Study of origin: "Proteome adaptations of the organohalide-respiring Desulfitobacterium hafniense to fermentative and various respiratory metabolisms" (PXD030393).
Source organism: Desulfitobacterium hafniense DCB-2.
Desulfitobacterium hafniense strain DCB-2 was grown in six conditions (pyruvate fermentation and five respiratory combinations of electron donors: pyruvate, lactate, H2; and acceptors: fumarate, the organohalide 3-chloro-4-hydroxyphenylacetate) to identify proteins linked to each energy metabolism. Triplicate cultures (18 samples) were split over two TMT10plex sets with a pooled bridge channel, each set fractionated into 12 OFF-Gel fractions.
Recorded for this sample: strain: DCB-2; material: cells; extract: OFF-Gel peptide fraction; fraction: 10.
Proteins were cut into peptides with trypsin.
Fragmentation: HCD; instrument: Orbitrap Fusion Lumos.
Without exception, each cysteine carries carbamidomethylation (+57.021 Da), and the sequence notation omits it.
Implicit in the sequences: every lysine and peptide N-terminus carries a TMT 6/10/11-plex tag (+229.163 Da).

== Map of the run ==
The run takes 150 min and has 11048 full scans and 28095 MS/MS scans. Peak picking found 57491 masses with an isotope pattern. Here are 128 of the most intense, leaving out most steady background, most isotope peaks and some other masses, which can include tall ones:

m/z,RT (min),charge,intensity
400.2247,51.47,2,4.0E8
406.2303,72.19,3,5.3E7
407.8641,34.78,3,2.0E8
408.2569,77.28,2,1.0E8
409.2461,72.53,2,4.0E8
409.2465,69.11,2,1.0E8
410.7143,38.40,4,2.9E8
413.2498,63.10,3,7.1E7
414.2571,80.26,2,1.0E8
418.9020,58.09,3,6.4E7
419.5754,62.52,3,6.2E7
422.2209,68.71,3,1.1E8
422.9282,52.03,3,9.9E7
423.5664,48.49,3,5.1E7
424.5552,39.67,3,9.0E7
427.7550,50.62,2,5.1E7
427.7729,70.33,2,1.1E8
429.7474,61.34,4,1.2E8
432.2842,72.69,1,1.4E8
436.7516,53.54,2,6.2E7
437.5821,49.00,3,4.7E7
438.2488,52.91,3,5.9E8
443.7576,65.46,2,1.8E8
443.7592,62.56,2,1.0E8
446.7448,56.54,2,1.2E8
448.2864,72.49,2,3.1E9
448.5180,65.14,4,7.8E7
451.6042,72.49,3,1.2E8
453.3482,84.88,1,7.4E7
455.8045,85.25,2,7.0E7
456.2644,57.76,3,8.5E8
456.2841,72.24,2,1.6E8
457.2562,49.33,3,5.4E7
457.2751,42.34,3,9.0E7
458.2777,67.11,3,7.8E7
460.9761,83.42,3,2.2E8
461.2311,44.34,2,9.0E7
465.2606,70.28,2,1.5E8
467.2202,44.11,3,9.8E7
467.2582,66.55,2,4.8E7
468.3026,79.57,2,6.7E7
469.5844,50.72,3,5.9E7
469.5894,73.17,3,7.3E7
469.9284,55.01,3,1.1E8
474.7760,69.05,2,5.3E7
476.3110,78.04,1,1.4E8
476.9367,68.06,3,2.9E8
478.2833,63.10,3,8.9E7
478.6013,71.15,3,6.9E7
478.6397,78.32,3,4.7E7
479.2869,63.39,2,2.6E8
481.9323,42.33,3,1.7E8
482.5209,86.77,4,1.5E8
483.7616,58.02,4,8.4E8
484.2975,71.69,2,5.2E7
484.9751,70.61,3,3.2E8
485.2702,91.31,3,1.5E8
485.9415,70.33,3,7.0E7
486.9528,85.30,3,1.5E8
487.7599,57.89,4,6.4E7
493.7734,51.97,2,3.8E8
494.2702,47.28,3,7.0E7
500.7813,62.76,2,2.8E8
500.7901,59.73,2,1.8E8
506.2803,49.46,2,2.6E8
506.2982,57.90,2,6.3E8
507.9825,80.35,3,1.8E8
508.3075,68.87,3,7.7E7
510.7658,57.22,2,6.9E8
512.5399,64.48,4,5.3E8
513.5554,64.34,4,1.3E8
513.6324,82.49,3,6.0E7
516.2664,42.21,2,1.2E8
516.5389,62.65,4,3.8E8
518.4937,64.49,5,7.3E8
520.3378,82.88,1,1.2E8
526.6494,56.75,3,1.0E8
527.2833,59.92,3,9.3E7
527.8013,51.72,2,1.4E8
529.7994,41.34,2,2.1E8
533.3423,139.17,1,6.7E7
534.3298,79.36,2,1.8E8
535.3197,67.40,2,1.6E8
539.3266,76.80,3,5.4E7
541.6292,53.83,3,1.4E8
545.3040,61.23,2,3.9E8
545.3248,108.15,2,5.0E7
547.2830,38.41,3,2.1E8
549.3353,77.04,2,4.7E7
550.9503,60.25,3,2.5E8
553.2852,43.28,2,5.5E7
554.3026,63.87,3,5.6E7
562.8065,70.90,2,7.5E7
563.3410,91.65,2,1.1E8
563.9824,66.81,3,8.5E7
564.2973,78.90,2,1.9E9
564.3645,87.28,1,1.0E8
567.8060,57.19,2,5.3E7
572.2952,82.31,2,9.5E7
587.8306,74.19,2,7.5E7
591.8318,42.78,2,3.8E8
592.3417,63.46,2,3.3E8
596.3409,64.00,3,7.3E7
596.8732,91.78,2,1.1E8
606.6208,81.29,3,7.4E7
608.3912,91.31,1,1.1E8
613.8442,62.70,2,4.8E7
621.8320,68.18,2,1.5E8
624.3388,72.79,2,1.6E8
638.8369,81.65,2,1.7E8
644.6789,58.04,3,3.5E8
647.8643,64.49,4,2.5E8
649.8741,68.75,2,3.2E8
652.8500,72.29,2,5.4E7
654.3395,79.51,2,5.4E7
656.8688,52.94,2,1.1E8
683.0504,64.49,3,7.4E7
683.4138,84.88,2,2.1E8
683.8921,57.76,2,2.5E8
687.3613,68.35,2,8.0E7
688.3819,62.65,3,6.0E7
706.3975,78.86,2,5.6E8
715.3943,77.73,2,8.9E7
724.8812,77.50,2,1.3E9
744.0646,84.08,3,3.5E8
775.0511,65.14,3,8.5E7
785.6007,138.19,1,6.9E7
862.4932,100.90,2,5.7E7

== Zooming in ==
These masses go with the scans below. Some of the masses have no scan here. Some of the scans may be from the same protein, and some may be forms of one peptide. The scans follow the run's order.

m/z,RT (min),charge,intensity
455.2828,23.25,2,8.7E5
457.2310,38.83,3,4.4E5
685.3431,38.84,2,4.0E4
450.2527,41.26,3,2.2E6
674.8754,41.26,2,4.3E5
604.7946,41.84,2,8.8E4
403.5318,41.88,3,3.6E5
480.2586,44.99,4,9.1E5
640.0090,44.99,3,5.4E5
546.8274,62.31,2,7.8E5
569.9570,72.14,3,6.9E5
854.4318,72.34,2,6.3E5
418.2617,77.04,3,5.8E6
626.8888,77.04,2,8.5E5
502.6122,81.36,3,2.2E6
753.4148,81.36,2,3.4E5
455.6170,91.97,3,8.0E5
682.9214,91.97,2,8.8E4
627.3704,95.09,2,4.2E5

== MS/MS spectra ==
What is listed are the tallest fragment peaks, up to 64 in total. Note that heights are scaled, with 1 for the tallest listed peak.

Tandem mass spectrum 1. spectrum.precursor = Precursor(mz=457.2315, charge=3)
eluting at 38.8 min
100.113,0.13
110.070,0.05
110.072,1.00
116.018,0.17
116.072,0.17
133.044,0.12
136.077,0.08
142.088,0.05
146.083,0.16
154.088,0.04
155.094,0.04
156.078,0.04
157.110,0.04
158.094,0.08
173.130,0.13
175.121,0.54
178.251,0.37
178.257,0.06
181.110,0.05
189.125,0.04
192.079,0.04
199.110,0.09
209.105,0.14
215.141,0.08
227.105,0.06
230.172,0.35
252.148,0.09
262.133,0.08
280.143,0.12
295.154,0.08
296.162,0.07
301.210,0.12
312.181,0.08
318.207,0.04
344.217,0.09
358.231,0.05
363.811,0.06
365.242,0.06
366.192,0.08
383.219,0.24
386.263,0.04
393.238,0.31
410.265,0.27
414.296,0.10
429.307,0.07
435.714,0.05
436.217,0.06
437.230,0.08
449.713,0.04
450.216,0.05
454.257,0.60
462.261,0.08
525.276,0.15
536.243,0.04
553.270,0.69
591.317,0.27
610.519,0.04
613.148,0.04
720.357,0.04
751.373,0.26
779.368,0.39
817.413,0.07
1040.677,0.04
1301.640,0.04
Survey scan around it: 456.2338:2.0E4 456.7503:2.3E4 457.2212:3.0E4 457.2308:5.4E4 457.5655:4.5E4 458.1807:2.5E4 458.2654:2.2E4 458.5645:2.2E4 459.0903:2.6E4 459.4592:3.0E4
Marked peaks: H immonium (110.072), C(cam) immonium (133.044), Y immonium (136.077), y1-H2O (157.110), y1-NH3 (158.094), y1 (175.121), internal HA-CO (181.110), internal PE-CO (199.110), internal HA (209.105), internal PE (227.105), tag ion (230.172), internal HAA (280.143), y2-NH3 (295.154), y5++ (296.162), y2 (312.181), a1 (365.242), y3-NH3 (366.192), y3 (383.219), b1 (393.238), y4-NH3 (437.230), b5-H2O++ (449.713), y4 (454.257), a2 (525.276), b2 (553.270), y5 (591.317), y6 (720.357), a4 (751.373), b4 (779.368), y7 (817.413)
Top hit: YCPEHAAHR (near certain)

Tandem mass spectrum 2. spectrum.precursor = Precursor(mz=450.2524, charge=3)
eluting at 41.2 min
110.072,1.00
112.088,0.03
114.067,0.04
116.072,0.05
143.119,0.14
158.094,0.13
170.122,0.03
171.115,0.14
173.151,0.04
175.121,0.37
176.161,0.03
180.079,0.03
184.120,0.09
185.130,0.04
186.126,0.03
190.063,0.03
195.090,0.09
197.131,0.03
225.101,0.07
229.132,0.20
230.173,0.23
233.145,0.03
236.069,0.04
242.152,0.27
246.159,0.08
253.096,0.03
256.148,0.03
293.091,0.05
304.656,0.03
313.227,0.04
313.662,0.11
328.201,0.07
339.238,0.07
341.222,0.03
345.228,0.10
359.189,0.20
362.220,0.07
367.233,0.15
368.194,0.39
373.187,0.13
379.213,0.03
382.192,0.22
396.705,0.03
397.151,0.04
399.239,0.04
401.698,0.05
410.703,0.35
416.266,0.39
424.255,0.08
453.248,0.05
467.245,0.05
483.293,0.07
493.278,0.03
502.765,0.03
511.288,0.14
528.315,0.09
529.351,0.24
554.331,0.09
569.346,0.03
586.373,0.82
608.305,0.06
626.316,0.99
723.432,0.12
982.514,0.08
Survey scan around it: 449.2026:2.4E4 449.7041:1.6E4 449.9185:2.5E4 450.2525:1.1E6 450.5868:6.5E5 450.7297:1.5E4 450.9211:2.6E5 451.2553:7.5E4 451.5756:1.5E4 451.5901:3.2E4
Marked peaks: H immonium (110.072), R-NH3 immonium (112.088), internal GL-CO (143.119), y1-NH3 (158.094), internal GL (171.115), y1 (175.121), b1++ (184.120), internal LA (185.130), internal HG (195.090), internal DH-CO (225.101), y2-NH3 (229.132), tag ion (230.173), internal GLA (242.152), y2 (246.159), internal DH (253.096), b3++ (256.148), b4-H2O++ (304.656), b4++ (313.662), y3-NH3 (328.201), a1 (339.238), internal GLAV (341.222), y3 (345.228), y7++ (362.220), b1 (367.233), b5-H2O++ (373.187), internal HGLA (379.213), b5++ (382.192), internal GSDH (397.151), y4-NH3 (399.239), b6-H2O++ (401.698), b6++ (410.703), y4 (416.266), b2 (424.255), b7++ (467.245), a3 (483.293), b3-H2O (493.278), b8++ (502.765), b3 (511.288), y5 (529.351), y6-NH3 (569.346), y6 (586.373), b4-H2O (608.305), b4 (626.316), y7 (723.432), y10 (982.514)
Top hit: HGSDHGLAVAR (near certain)

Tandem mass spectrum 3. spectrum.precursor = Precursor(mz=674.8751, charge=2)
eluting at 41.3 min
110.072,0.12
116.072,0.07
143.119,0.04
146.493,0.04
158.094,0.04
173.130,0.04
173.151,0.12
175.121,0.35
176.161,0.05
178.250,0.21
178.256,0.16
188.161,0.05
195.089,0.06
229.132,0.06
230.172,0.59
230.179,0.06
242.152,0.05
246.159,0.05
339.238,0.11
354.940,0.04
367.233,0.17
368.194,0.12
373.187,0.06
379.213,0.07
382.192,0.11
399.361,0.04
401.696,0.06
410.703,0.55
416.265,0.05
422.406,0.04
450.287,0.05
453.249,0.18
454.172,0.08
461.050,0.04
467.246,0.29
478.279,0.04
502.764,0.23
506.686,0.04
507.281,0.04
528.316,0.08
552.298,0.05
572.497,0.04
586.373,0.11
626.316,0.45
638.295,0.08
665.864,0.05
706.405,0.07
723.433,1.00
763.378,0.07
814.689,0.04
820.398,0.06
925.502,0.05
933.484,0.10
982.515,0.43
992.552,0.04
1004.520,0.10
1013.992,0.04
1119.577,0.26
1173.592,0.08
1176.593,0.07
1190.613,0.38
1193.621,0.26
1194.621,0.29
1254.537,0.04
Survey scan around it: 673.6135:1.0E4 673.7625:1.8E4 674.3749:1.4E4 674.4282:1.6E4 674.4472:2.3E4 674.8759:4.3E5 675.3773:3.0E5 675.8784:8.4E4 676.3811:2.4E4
Same neutral mass as scan 2, at another charge and at about the same time. The peaks in common include scan 2's b7++, b8++, y1, y2, y4, y6, y7 and y10.
Marked peaks: H immonium (110.072), y1-NH3 (158.094), y1 (175.121), internal HG (195.089), y2-NH3 (229.132), tag ion (230.172), internal GLA (242.152), y2 (246.159), a1 (339.238), b1 (367.233), b5-H2O++ (373.187), internal HGLA (379.213), b5++ (382.192), b6-H2O++ (401.696), b6++ (410.703), y4 (416.265), b7++ (467.246), b8++ (502.764), b9++ (552.298), y6 (586.373), b4 (626.316), p-H2O++ (665.864), y7-NH3 (706.405), y7 (723.433), b5 (763.378), b6 (820.398), y9 (925.502), b7 (933.484), y10 (982.515), b8 (1004.520)
Top hit: HGSDHGLAVAR (near certain)

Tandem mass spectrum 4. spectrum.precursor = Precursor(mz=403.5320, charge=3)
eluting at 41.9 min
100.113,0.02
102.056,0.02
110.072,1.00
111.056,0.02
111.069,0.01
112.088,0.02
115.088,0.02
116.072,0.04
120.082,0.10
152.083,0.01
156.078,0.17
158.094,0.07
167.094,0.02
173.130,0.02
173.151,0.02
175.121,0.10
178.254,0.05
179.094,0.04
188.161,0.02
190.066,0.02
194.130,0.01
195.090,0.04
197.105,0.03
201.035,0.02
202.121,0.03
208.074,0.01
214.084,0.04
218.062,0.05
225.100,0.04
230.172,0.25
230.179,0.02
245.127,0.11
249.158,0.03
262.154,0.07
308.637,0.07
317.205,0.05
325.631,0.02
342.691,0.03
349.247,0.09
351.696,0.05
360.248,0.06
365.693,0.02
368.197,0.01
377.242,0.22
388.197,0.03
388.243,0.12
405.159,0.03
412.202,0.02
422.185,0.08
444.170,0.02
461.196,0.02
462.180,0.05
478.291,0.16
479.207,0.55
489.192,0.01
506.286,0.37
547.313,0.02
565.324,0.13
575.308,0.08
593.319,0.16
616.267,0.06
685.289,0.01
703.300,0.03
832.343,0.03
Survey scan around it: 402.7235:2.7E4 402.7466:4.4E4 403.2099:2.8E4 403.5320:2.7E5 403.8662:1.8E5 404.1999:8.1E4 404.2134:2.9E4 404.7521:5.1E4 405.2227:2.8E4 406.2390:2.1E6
Marked peaks: E immonium (102.056), H immonium (110.072), R-NH3 immonium (112.088), F immonium (120.082), y1-NH3 (158.094), internal HG-CO (167.094), y1 (175.121), internal GC-CO (190.066), internal HG (195.090), internal SH-CO (197.105), internal GC (218.062), internal SH (225.100), tag ion (230.172), y2-NH3 (245.127), y2 (262.154), y5++ (308.637), a1 (349.247), b4++ (365.693), b1 (377.242), y3-NH3 (405.159), y3 (422.185), y4-H2O (461.196), y4-NH3 (462.180), a2 (478.291), y4 (479.207), b2 (506.286), a3 (565.324), b3-H2O (575.308), b3 (593.319), y5 (616.267), y6-H2O (685.289), y6 (703.300), y7 (832.343)
Top hit: FESHGCSR (near certain)

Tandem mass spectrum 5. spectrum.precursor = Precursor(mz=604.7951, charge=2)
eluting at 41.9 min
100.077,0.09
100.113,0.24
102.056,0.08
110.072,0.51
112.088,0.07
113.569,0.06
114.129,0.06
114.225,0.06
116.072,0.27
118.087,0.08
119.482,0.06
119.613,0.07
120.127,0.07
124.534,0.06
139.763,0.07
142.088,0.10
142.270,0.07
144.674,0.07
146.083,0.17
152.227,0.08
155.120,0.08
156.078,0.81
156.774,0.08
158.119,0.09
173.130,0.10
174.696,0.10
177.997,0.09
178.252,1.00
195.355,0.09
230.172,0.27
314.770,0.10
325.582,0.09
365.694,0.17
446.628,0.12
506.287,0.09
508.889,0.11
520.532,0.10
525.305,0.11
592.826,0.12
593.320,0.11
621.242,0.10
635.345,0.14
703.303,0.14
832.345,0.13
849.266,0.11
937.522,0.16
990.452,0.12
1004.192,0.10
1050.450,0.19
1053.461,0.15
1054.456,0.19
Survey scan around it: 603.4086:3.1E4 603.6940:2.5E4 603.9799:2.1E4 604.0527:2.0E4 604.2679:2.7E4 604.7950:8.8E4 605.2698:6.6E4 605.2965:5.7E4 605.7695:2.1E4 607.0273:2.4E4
The same neutral mass as scan 4, at another charge and at about the same time. The peaks in common include scan 4's b2, b3, b4++, y6 and y7.
Marked peaks: E immonium (102.056), H immonium (110.072), R-NH3 immonium (112.088), tag ion (230.172), b4++ (365.694), b2 (506.287), b3 (593.320), y6 (703.303), y7 (832.345)
Top hit: FESHGCSR (very likely)

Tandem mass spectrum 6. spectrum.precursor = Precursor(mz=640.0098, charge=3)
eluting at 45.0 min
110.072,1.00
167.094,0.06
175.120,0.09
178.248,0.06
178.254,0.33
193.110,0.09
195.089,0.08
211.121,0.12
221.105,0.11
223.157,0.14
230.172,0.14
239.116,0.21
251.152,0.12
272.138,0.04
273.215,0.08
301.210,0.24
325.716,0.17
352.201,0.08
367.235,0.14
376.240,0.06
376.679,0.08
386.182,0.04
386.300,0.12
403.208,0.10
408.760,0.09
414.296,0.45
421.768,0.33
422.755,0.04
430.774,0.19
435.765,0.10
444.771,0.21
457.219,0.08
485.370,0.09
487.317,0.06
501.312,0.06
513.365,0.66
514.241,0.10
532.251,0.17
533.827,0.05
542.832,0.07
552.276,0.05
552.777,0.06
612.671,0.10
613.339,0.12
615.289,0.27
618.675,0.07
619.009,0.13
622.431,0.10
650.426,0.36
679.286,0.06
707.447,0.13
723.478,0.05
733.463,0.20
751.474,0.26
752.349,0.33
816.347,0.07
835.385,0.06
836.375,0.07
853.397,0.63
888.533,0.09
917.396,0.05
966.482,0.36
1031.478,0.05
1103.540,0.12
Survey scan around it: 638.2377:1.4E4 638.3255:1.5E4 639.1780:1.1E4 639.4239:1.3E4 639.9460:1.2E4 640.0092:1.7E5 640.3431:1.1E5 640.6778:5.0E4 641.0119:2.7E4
Marked peaks: H immonium (110.072), y1 (175.120), internal HT-CO (211.121), internal HT-H2O (221.105), internal HL-CO (223.157), tag ion (230.172), internal HT (239.116), internal HL (251.152), y2-NH3 (272.138), a1 (273.215), b1 (301.210), b4++ (325.716), internal THL (352.201), b5-H2O++ (367.235), b5++ (376.240), y3-NH3 (386.182), a2 (386.300), y3 (403.208), b2 (414.296), b6-H2O++ (435.765), b6++ (444.771), a3 (485.370), b7++ (501.312), b3 (513.365), y4-H2O (514.241), y4 (532.251), b8-H2O++ (542.832), y5-CH4SO (615.289), p-CH4SO+++ (618.675), p-CH4SO+++ M+1 (619.009), a4 (622.431), b4 (650.426), y5 (679.286), a5 (723.478), b5-H2O (733.463), b5 (751.474), y6-CH4SO (752.349), y6 (816.347), y7-CH4SO (853.397), b6 (888.533), y7 (917.396), y8-CH4SO (966.482), y9-CH4SO (1103.540)
Top hit: AIVHTHLTHM(ox)ENNR (near certain)

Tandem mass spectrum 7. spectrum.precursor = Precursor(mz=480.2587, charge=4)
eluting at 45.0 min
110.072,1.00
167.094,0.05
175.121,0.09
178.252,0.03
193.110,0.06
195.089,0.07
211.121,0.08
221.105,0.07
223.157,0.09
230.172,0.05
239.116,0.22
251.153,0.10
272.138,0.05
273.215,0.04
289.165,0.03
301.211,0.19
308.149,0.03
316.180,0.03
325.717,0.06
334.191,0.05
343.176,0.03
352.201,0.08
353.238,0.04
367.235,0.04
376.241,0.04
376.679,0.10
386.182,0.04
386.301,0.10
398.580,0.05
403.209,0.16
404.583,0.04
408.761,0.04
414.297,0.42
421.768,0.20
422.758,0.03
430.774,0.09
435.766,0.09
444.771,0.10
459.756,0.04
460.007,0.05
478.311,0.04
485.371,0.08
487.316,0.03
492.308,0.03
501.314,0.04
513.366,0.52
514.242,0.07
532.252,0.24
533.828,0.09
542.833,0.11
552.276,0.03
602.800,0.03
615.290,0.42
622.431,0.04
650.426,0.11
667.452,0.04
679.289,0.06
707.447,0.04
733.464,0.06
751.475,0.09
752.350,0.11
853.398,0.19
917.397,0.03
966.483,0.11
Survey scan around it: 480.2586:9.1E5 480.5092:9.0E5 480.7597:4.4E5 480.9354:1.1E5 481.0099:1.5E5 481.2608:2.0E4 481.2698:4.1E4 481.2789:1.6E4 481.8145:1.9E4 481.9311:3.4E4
Same neutral mass as scan 6, in a different charge state and at about the same time. Shared peaks include scan 6's b5++, b6++, b7++, y1, y3, y4, y5 and y7.
Marked peaks: H immonium (110.072), y1 (175.121), internal HT-CO (211.121), internal HT-H2O (221.105), internal HL-CO (223.157), tag ion (230.172), internal HT (239.116), internal HL (251.153), y2-NH3 (272.138), a1 (273.215), y2 (289.165), b1 (301.211), b4++ (325.717), internal THL-H2O (334.191), internal THL (352.201), b5-H2O++ (367.235), b5++ (376.241), y3-NH3 (386.182), a2 (386.301), y3 (403.209), b2 (414.297), b6-H2O++ (435.766), b6++ (444.771), a3 (485.371), b7-H2O++ (492.308), b7++ (501.314), b3 (513.366), y4-H2O (514.242), y4 (532.252), b8-H2O++ (542.833), y5-CH4SO (615.290), a4 (622.431), b4 (650.426), y5 (679.289), b5-H2O (733.464), b5 (751.475), y6-CH4SO (752.350), y7-CH4SO (853.398), y7 (917.397), y8-CH4SO (966.483)
Top hit: AIVHTHLTHM(ox)ENNR (near certain)

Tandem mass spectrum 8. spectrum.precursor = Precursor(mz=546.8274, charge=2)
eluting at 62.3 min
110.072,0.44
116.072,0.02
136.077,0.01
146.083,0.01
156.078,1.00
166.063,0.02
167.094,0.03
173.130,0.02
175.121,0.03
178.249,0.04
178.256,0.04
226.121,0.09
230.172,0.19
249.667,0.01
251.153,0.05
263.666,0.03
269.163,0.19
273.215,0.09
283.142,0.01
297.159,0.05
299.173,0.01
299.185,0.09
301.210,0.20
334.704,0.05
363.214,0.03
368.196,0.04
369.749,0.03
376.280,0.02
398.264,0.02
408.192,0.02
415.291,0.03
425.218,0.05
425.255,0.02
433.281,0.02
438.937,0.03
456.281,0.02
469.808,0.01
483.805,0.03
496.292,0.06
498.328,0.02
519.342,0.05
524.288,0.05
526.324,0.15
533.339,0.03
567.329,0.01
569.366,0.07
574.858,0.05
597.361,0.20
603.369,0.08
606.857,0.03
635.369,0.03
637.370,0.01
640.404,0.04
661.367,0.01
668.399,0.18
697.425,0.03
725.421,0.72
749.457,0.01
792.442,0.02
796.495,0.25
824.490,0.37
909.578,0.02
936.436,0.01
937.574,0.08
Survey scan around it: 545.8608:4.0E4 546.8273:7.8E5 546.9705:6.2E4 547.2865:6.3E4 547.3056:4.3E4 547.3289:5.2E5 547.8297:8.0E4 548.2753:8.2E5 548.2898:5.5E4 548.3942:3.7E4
Marked peaks: H immonium (110.072), y1 (156.078), internal PQ (226.121), tag ion (230.172), y2-H2O (251.153), y2 (269.163), a1 (273.215), internal PQA (297.159), internal AAGV (299.173), b1 (301.210), internal PQAA (368.196), b2 (398.264), internal PQAAG (425.218), y4 (425.255), y5 (496.292), a3 (498.328), internal PQAAGV (524.288), b3 (526.324), y6 (567.329), a4 (569.366), b4 (597.361), a5 (640.404), b5 (668.399), a6 (697.425), b6 (725.421), y8 (792.442), a7 (796.495), b7 (824.490), a8 (909.578), b8 (937.574)
Top hit: APQAAGVIH (near certain)

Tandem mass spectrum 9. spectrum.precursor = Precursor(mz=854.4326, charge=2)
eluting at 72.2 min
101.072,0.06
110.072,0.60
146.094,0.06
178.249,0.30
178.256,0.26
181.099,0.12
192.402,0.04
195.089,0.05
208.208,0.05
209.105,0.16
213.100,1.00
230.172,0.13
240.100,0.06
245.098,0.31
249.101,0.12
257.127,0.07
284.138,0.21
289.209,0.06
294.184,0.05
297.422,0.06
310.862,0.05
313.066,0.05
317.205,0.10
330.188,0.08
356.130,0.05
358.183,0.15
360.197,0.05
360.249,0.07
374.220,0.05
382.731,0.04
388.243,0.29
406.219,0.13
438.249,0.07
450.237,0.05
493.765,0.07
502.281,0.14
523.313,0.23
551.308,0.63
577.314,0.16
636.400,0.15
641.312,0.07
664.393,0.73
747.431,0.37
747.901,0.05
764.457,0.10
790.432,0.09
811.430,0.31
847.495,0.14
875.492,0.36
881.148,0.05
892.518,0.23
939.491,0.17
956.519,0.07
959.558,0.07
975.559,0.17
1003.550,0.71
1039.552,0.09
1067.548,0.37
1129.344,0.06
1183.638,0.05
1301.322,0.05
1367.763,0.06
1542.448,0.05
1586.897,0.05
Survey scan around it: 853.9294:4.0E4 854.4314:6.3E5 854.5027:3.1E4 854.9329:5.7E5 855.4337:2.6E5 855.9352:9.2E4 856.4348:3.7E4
Marked peaks: Q immonium (101.072), H immonium (110.072), y2-H2O (195.089), internal AH (209.105), y2 (213.100), tag ion (230.172), internal PM(ox) (245.098), internal QQ (257.127), y3 (284.138), a1 (289.209), b1 (317.205), internal PM(ox)L (358.183), a2 (360.249), b2 (388.243), a3 (523.313), b3 (551.308), y6-CH4SO (577.314), a4 (636.400), y6 (641.312), b4 (664.393), b5-CH4SO (747.431), b5 (811.430), b6-CH4SO (875.492), b6 (939.491), b7-CH4SO (1003.550), a7 (1039.552), b7 (1067.548)
Top hit: SAYLM(ox)QQPM(ox)LAHG (near certain)

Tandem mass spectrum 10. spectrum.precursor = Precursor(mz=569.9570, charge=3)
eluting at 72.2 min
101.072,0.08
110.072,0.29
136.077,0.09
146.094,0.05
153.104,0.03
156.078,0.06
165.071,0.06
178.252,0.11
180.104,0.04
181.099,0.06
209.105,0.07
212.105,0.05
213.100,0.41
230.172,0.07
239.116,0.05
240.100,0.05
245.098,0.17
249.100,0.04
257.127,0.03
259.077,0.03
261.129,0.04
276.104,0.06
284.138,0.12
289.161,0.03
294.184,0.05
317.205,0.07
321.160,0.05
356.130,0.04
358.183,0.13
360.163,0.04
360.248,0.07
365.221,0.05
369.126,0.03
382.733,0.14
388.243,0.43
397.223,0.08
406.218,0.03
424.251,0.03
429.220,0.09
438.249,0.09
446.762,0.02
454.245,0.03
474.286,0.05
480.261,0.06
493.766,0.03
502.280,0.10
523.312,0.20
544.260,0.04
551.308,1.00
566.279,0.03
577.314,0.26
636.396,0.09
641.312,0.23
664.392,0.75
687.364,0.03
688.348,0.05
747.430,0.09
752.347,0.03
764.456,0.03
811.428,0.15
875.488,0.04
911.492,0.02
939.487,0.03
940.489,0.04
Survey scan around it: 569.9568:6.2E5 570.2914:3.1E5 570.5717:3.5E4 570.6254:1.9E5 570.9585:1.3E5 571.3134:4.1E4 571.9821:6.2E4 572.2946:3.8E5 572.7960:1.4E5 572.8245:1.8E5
Same neutral mass as scan 9, at another charge and at about the same time. The peaks in common include scan 9's b2, b3, b4, b5, b6, y2, y3 and y6.
Marked peaks: Q immonium (101.072), H immonium (110.072), Y immonium (136.077), internal AH (209.105), y2 (213.100), tag ion (230.172), internal PM(ox) (245.098), internal QQ (257.127), internal LM(ox) (261.129), internal M(ox)Q (276.104), y3 (284.138), y6-CH4SO++ (289.161), b1 (317.205), y6++ (321.160), internal PM(ox)L (358.183), a2 (360.248), b2 (388.243), y4 (397.223), internal PM(ox)LA (429.220), y5-CH4SO (480.261), a3 (523.312), y5 (544.260), b3 (551.308), internal PM(ox)LAH (566.279), y6-CH4SO (577.314), a4 (636.396), y6 (641.312), b4 (664.392), b5-CH4SO (747.430), y7-NH3 (752.347), b5 (811.428), b6-CH4SO (875.488), a6 (911.492), b6 (939.487)
Top hit: SAYLM(ox)QQPM(ox)LAHG (near certain)

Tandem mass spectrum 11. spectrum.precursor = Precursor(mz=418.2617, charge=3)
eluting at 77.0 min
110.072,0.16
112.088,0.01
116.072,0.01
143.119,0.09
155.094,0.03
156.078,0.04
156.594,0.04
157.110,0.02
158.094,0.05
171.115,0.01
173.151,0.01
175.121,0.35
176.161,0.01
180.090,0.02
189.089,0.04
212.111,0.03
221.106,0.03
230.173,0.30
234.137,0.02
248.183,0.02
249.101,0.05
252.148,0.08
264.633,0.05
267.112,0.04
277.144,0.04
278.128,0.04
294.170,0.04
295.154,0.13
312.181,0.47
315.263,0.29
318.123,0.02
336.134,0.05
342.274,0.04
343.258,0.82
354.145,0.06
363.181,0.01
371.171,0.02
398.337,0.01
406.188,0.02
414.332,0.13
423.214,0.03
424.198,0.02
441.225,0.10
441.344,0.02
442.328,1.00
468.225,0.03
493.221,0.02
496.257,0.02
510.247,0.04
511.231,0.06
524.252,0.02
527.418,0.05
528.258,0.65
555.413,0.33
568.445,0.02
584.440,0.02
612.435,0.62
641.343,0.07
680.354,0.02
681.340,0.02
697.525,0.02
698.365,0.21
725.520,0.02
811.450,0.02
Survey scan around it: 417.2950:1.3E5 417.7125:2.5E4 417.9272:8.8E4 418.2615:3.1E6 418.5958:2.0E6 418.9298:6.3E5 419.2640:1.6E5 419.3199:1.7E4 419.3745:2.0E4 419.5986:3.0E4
Marked peaks: H immonium (110.072), R-NH3 immonium (112.088), internal LG-CO (143.119), y2++ (156.594), y1-H2O (157.110), y1-NH3 (158.094), internal LG (171.115), y1 (175.121), y3-H2O++ (212.111), tag ion (230.173), internal EH-H2O (249.101), y4++ (264.633), internal EH (267.112), y2-H2O (294.170), y2-NH3 (295.154), y2 (312.181), a1 (315.263), internal SEH-H2O (336.134), b1 (343.258), internal SEH (354.145), a2 (414.332), y3-H2O (423.214), y3-NH3 (424.198), y3 (441.225), b2 (442.328), y4-H2O (510.247), y4-NH3 (511.231), a3 (527.418), y4 (528.258), b3 (555.413), a4 (584.440), b4 (612.435), y5 (641.343), y6-H2O (680.354), y6-NH3 (681.340), a5 (697.525), y6 (698.365), b5 (725.520), y7 (811.450)
Top hit: IVLGISEHR (near certain)

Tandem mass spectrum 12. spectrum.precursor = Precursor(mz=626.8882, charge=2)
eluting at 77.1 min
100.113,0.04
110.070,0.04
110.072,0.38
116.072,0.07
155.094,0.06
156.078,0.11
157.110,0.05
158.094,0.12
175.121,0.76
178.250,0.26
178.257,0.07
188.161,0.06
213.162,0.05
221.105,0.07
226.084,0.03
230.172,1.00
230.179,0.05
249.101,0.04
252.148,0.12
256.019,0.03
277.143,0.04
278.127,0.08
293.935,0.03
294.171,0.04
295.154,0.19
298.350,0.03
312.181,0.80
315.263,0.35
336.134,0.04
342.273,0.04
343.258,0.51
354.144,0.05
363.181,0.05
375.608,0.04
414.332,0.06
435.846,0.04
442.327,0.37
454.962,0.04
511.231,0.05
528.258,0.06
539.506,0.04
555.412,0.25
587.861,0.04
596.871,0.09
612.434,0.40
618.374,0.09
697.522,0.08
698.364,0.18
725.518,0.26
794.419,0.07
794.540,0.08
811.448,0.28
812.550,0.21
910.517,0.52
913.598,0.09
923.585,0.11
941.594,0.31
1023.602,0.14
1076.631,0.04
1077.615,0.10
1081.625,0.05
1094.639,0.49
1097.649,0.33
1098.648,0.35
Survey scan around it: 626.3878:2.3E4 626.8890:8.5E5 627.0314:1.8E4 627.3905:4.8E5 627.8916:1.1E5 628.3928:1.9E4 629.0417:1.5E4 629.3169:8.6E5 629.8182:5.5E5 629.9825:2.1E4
Same neutral mass as scan 11, at another charge and at about the same time. Shared peaks include that scan's b3, b4, b5, y1, y2, y4, y6 and y7.
Marked peaks: H immonium (110.072), y1-H2O (157.110), y1-NH3 (158.094), y1 (175.121), internal VL (213.162), tag ion (230.172), y2-H2O (294.171), y2-NH3 (295.154), y2 (312.181), a1 (315.263), internal SEH-H2O (336.134), b1 (343.258), internal SEH (354.144), a2 (414.332), b2 (442.327), y4-NH3 (511.231), y4 (528.258), b3 (555.412), b4 (612.434), p-NH3++ (618.374), a5 (697.522), y6 (698.364), b5 (725.518), y7-NH3 (794.419), b6-H2O (794.540), y7 (811.448), b6 (812.550), y8 (910.517), a7 (913.598), b7-H2O (923.585), b7 (941.594)
Top hit: IVLGISEHR (near certain)

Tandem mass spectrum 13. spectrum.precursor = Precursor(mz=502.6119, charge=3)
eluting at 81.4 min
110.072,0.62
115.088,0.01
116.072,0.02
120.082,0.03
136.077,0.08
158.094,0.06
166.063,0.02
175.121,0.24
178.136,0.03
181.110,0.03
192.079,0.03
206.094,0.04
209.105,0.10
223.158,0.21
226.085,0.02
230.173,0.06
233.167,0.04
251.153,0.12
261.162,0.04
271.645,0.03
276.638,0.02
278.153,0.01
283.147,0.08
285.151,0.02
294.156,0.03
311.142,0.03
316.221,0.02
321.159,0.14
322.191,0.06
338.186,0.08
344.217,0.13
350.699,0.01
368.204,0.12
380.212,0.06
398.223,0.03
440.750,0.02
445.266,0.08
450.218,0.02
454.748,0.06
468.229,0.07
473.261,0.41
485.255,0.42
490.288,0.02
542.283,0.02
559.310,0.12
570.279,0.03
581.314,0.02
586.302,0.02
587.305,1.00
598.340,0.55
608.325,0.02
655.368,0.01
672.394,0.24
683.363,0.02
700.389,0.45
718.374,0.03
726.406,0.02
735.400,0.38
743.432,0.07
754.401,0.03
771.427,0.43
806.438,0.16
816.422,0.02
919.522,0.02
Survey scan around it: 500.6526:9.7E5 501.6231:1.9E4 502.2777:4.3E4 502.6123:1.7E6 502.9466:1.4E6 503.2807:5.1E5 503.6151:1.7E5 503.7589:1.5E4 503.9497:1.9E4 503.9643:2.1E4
Marked peaks: H immonium (110.072), F immonium (120.082), Y immonium (136.077), y1-NH3 (158.094), y1 (175.121), internal AH-CO (181.110), internal AH (209.105), internal HI-CO (223.158), tag ion (230.173), internal IF-CO (233.167), internal HI (251.153), internal IF (261.162), internal FY-CO (283.147), internal FY (311.142), a1 (316.221), y2-NH3 (321.159), internal LAH (322.191), y2 (338.186), b1 (344.217), y5++ (368.204), internal HIF (398.223), a2 (445.266), b6++ (454.748), y3-NH3 (468.229), b2 (473.261), y3 (485.255), a3 (559.310), b3-NH3 (570.279), y4-NH3 (581.314), b3 (587.305), y4 (598.340), a4 (672.394), b4-NH3 (683.363), b4 (700.389), y5-NH3 (718.374), y5 (735.400), a5 (743.432), b5-NH3 (754.401), b5 (771.427), y6 (806.438), y7 (919.522)
Top hit: NENLAHIFYR (near certain)

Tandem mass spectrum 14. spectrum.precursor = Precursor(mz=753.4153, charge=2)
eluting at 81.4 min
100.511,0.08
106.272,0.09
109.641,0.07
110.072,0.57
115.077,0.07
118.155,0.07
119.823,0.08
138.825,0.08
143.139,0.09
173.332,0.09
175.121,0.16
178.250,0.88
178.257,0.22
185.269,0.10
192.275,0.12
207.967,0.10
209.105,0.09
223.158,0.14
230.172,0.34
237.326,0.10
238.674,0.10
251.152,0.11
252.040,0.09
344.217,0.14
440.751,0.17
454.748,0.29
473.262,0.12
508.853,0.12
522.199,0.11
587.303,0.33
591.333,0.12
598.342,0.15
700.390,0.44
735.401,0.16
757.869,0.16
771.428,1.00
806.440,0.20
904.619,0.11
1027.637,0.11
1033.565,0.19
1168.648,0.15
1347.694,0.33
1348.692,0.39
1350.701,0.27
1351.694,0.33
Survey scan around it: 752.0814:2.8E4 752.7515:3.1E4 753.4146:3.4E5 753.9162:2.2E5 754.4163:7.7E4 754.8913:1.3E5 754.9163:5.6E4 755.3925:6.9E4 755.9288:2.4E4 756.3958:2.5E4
Same neutral mass as scan 13, at another charge and at about the same time. Shared peaks include scan 13's b3, b4, b5, b6++, y1, y4, y5 and y6.
Marked peaks: H immonium (110.072), y1 (175.121), internal AH (209.105), internal HI-CO (223.158), tag ion (230.172), internal HI (251.152), b1 (344.217), b6++ (454.748), b2 (473.262), b3 (587.303), y4 (598.342), b4 (700.390), y5 (735.401), b5 (771.428), y6 (806.440), y8 (1033.565), b8 (1168.648)
Top hit: NENLAHIFYR (near certain)

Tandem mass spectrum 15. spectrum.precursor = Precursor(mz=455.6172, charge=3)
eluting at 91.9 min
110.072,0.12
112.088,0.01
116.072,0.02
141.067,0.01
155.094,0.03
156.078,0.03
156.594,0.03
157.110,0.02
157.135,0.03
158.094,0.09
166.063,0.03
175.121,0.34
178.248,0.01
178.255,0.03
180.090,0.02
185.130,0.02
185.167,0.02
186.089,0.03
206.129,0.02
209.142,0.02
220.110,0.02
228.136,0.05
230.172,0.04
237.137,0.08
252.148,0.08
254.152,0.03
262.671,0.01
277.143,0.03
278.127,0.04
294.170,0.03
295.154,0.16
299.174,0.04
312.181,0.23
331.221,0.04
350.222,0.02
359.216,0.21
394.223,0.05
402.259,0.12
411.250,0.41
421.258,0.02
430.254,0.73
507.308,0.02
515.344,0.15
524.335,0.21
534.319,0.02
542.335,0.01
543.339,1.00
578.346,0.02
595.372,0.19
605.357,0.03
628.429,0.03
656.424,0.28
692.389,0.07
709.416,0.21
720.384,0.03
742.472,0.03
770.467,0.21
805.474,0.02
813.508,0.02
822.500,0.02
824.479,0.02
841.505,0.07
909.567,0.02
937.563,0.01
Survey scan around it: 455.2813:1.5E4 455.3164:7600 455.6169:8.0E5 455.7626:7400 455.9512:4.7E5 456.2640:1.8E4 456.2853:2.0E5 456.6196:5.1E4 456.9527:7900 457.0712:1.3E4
Marked peaks: H immonium (110.072), R-NH3 immonium (112.088), y2++ (156.594), y1-H2O (157.110), internal AL-CO (157.135), y1-NH3 (158.094), y1 (175.121), internal AL (185.130), internal NA (186.089), y3++ (206.129), internal VH-CO (209.142), internal LN (228.136), tag ion (230.172), internal VH (237.137), y4++ (262.671), y2-H2O (294.170), y2-NH3 (295.154), internal LNA (299.174), y2 (312.181), a1 (331.221), internal LVH (350.222), b1 (359.216), y3-NH3 (394.223), a2 (402.259), y3 (411.250), internal ALVH (421.258), b2 (430.254), y4-NH3 (507.308), a3 (515.344), y4 (524.335), b3 (543.339), y5-NH3 (578.346), y5 (595.372), a4 (628.429), b4 (656.424), y6-NH3 (692.389), y6 (709.416), a5 (742.472), b5 (770.467), y7-NH3 (805.474), a6 (813.508), y7 (822.500), b6-NH3 (824.479), b6 (841.505), b7-NH3 (937.563)
Top hit: EALLNALVHR (near certain)

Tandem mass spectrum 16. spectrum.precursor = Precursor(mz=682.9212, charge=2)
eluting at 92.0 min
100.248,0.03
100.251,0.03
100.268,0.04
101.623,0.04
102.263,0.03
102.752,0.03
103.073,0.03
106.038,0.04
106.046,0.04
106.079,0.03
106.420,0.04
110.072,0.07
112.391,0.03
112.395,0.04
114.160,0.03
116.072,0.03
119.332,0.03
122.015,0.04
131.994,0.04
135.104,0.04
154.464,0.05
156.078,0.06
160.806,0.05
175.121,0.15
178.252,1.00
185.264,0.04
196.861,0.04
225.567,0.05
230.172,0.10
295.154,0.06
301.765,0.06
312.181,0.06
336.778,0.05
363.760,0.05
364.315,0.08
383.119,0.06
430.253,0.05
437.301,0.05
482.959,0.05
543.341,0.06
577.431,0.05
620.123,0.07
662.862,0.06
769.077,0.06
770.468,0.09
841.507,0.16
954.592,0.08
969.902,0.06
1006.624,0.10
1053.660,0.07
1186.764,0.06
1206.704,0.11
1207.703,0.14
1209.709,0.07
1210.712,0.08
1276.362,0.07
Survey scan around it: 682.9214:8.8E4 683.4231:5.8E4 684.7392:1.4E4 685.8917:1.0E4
The same neutral mass as scan 15, at another charge and at about the same time. The peaks in common include scan 15's b2, b3, b5, b6, y1 and y2.
Marked peaks: H immonium (110.072), y1 (175.121), tag ion (230.172), y2-NH3 (295.154), y2 (312.181), b2 (430.253), b3 (543.341), b5 (770.468), b6 (841.507), b7 (954.592), y9 (1006.624), b8 (1053.660)
Top hit: EALLNALVHR (near certain)

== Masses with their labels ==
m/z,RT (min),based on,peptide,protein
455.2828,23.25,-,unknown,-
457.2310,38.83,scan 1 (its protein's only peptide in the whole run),YCPEHAAHR,YgjP-like metallopeptidase domain-containing protein (B8G1R7) (rests on one peptide)
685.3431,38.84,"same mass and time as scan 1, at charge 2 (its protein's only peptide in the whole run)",YCPEHAAHR,YgjP-like metallopeptidase domain-containing protein (B8G1R7) (rests on one peptide)
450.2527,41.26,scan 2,HGSDHGLAVAR,Metal dependent phosphohydrolase (B8FZD5)
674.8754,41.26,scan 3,HGSDHGLAVAR,Metal dependent phosphohydrolase (B8FZD5)
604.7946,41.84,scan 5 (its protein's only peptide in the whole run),FESHGCSR,Urocanate reductase (B8FUZ4) (rests on one peptide)
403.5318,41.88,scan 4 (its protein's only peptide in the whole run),FESHGCSR,Urocanate reductase (B8FUZ4) (rests on one peptide)
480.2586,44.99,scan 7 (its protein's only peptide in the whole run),AIVHTHLTHM(ox)ENNR,"Transcriptional regulator, TetR family (B8FWN6) (rests on one peptide)"
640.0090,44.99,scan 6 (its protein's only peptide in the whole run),AIVHTHLTHM(ox)ENNR,"Transcriptional regulator, TetR family (B8FWN6) (rests on one peptide)"
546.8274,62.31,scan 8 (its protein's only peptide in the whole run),APQAAGVIH,ychF (rests on one peptide)
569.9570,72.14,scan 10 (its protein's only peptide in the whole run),SAYLM(ox)QQPM(ox)LAHG,Uncharacterized protein (B8FTW9) (rests on one peptide)
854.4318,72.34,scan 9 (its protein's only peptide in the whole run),SAYLM(ox)QQPM(ox)LAHG,Uncharacterized protein (B8FTW9) (rests on one peptide)
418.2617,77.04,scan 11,IVLGISEHR,Metal dependent phosphohydrolase (B8FZD5)
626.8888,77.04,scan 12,IVLGISEHR,Metal dependent phosphohydrolase (B8FZD5)
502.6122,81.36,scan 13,NENLAHIFYR,Putative transcriptional regulator (B8FXU7)
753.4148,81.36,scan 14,NENLAHIFYR,Putative transcriptional regulator (B8FXU7)
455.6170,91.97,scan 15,EALLNALVHR,Putative transcriptional regulator (B8FXU7)
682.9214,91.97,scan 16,EALLNALVHR,Putative transcriptional regulator (B8FXU7)
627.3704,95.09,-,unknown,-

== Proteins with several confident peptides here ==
- Scans 2, 3, 11 and 12: 2 peptides of Metal dependent phosphohydrolase (Dhaf_0150, B8FZD5). These scans cover residues 35-45 and 131-139 of its 184 residues.
- Scans 13, 14, 15 and 16: 2 peptides of Putative transcriptional regulator (Dhaf_4703, B8FXU7). These scans cover residues 258-267 and 310-319 of its 433 residues.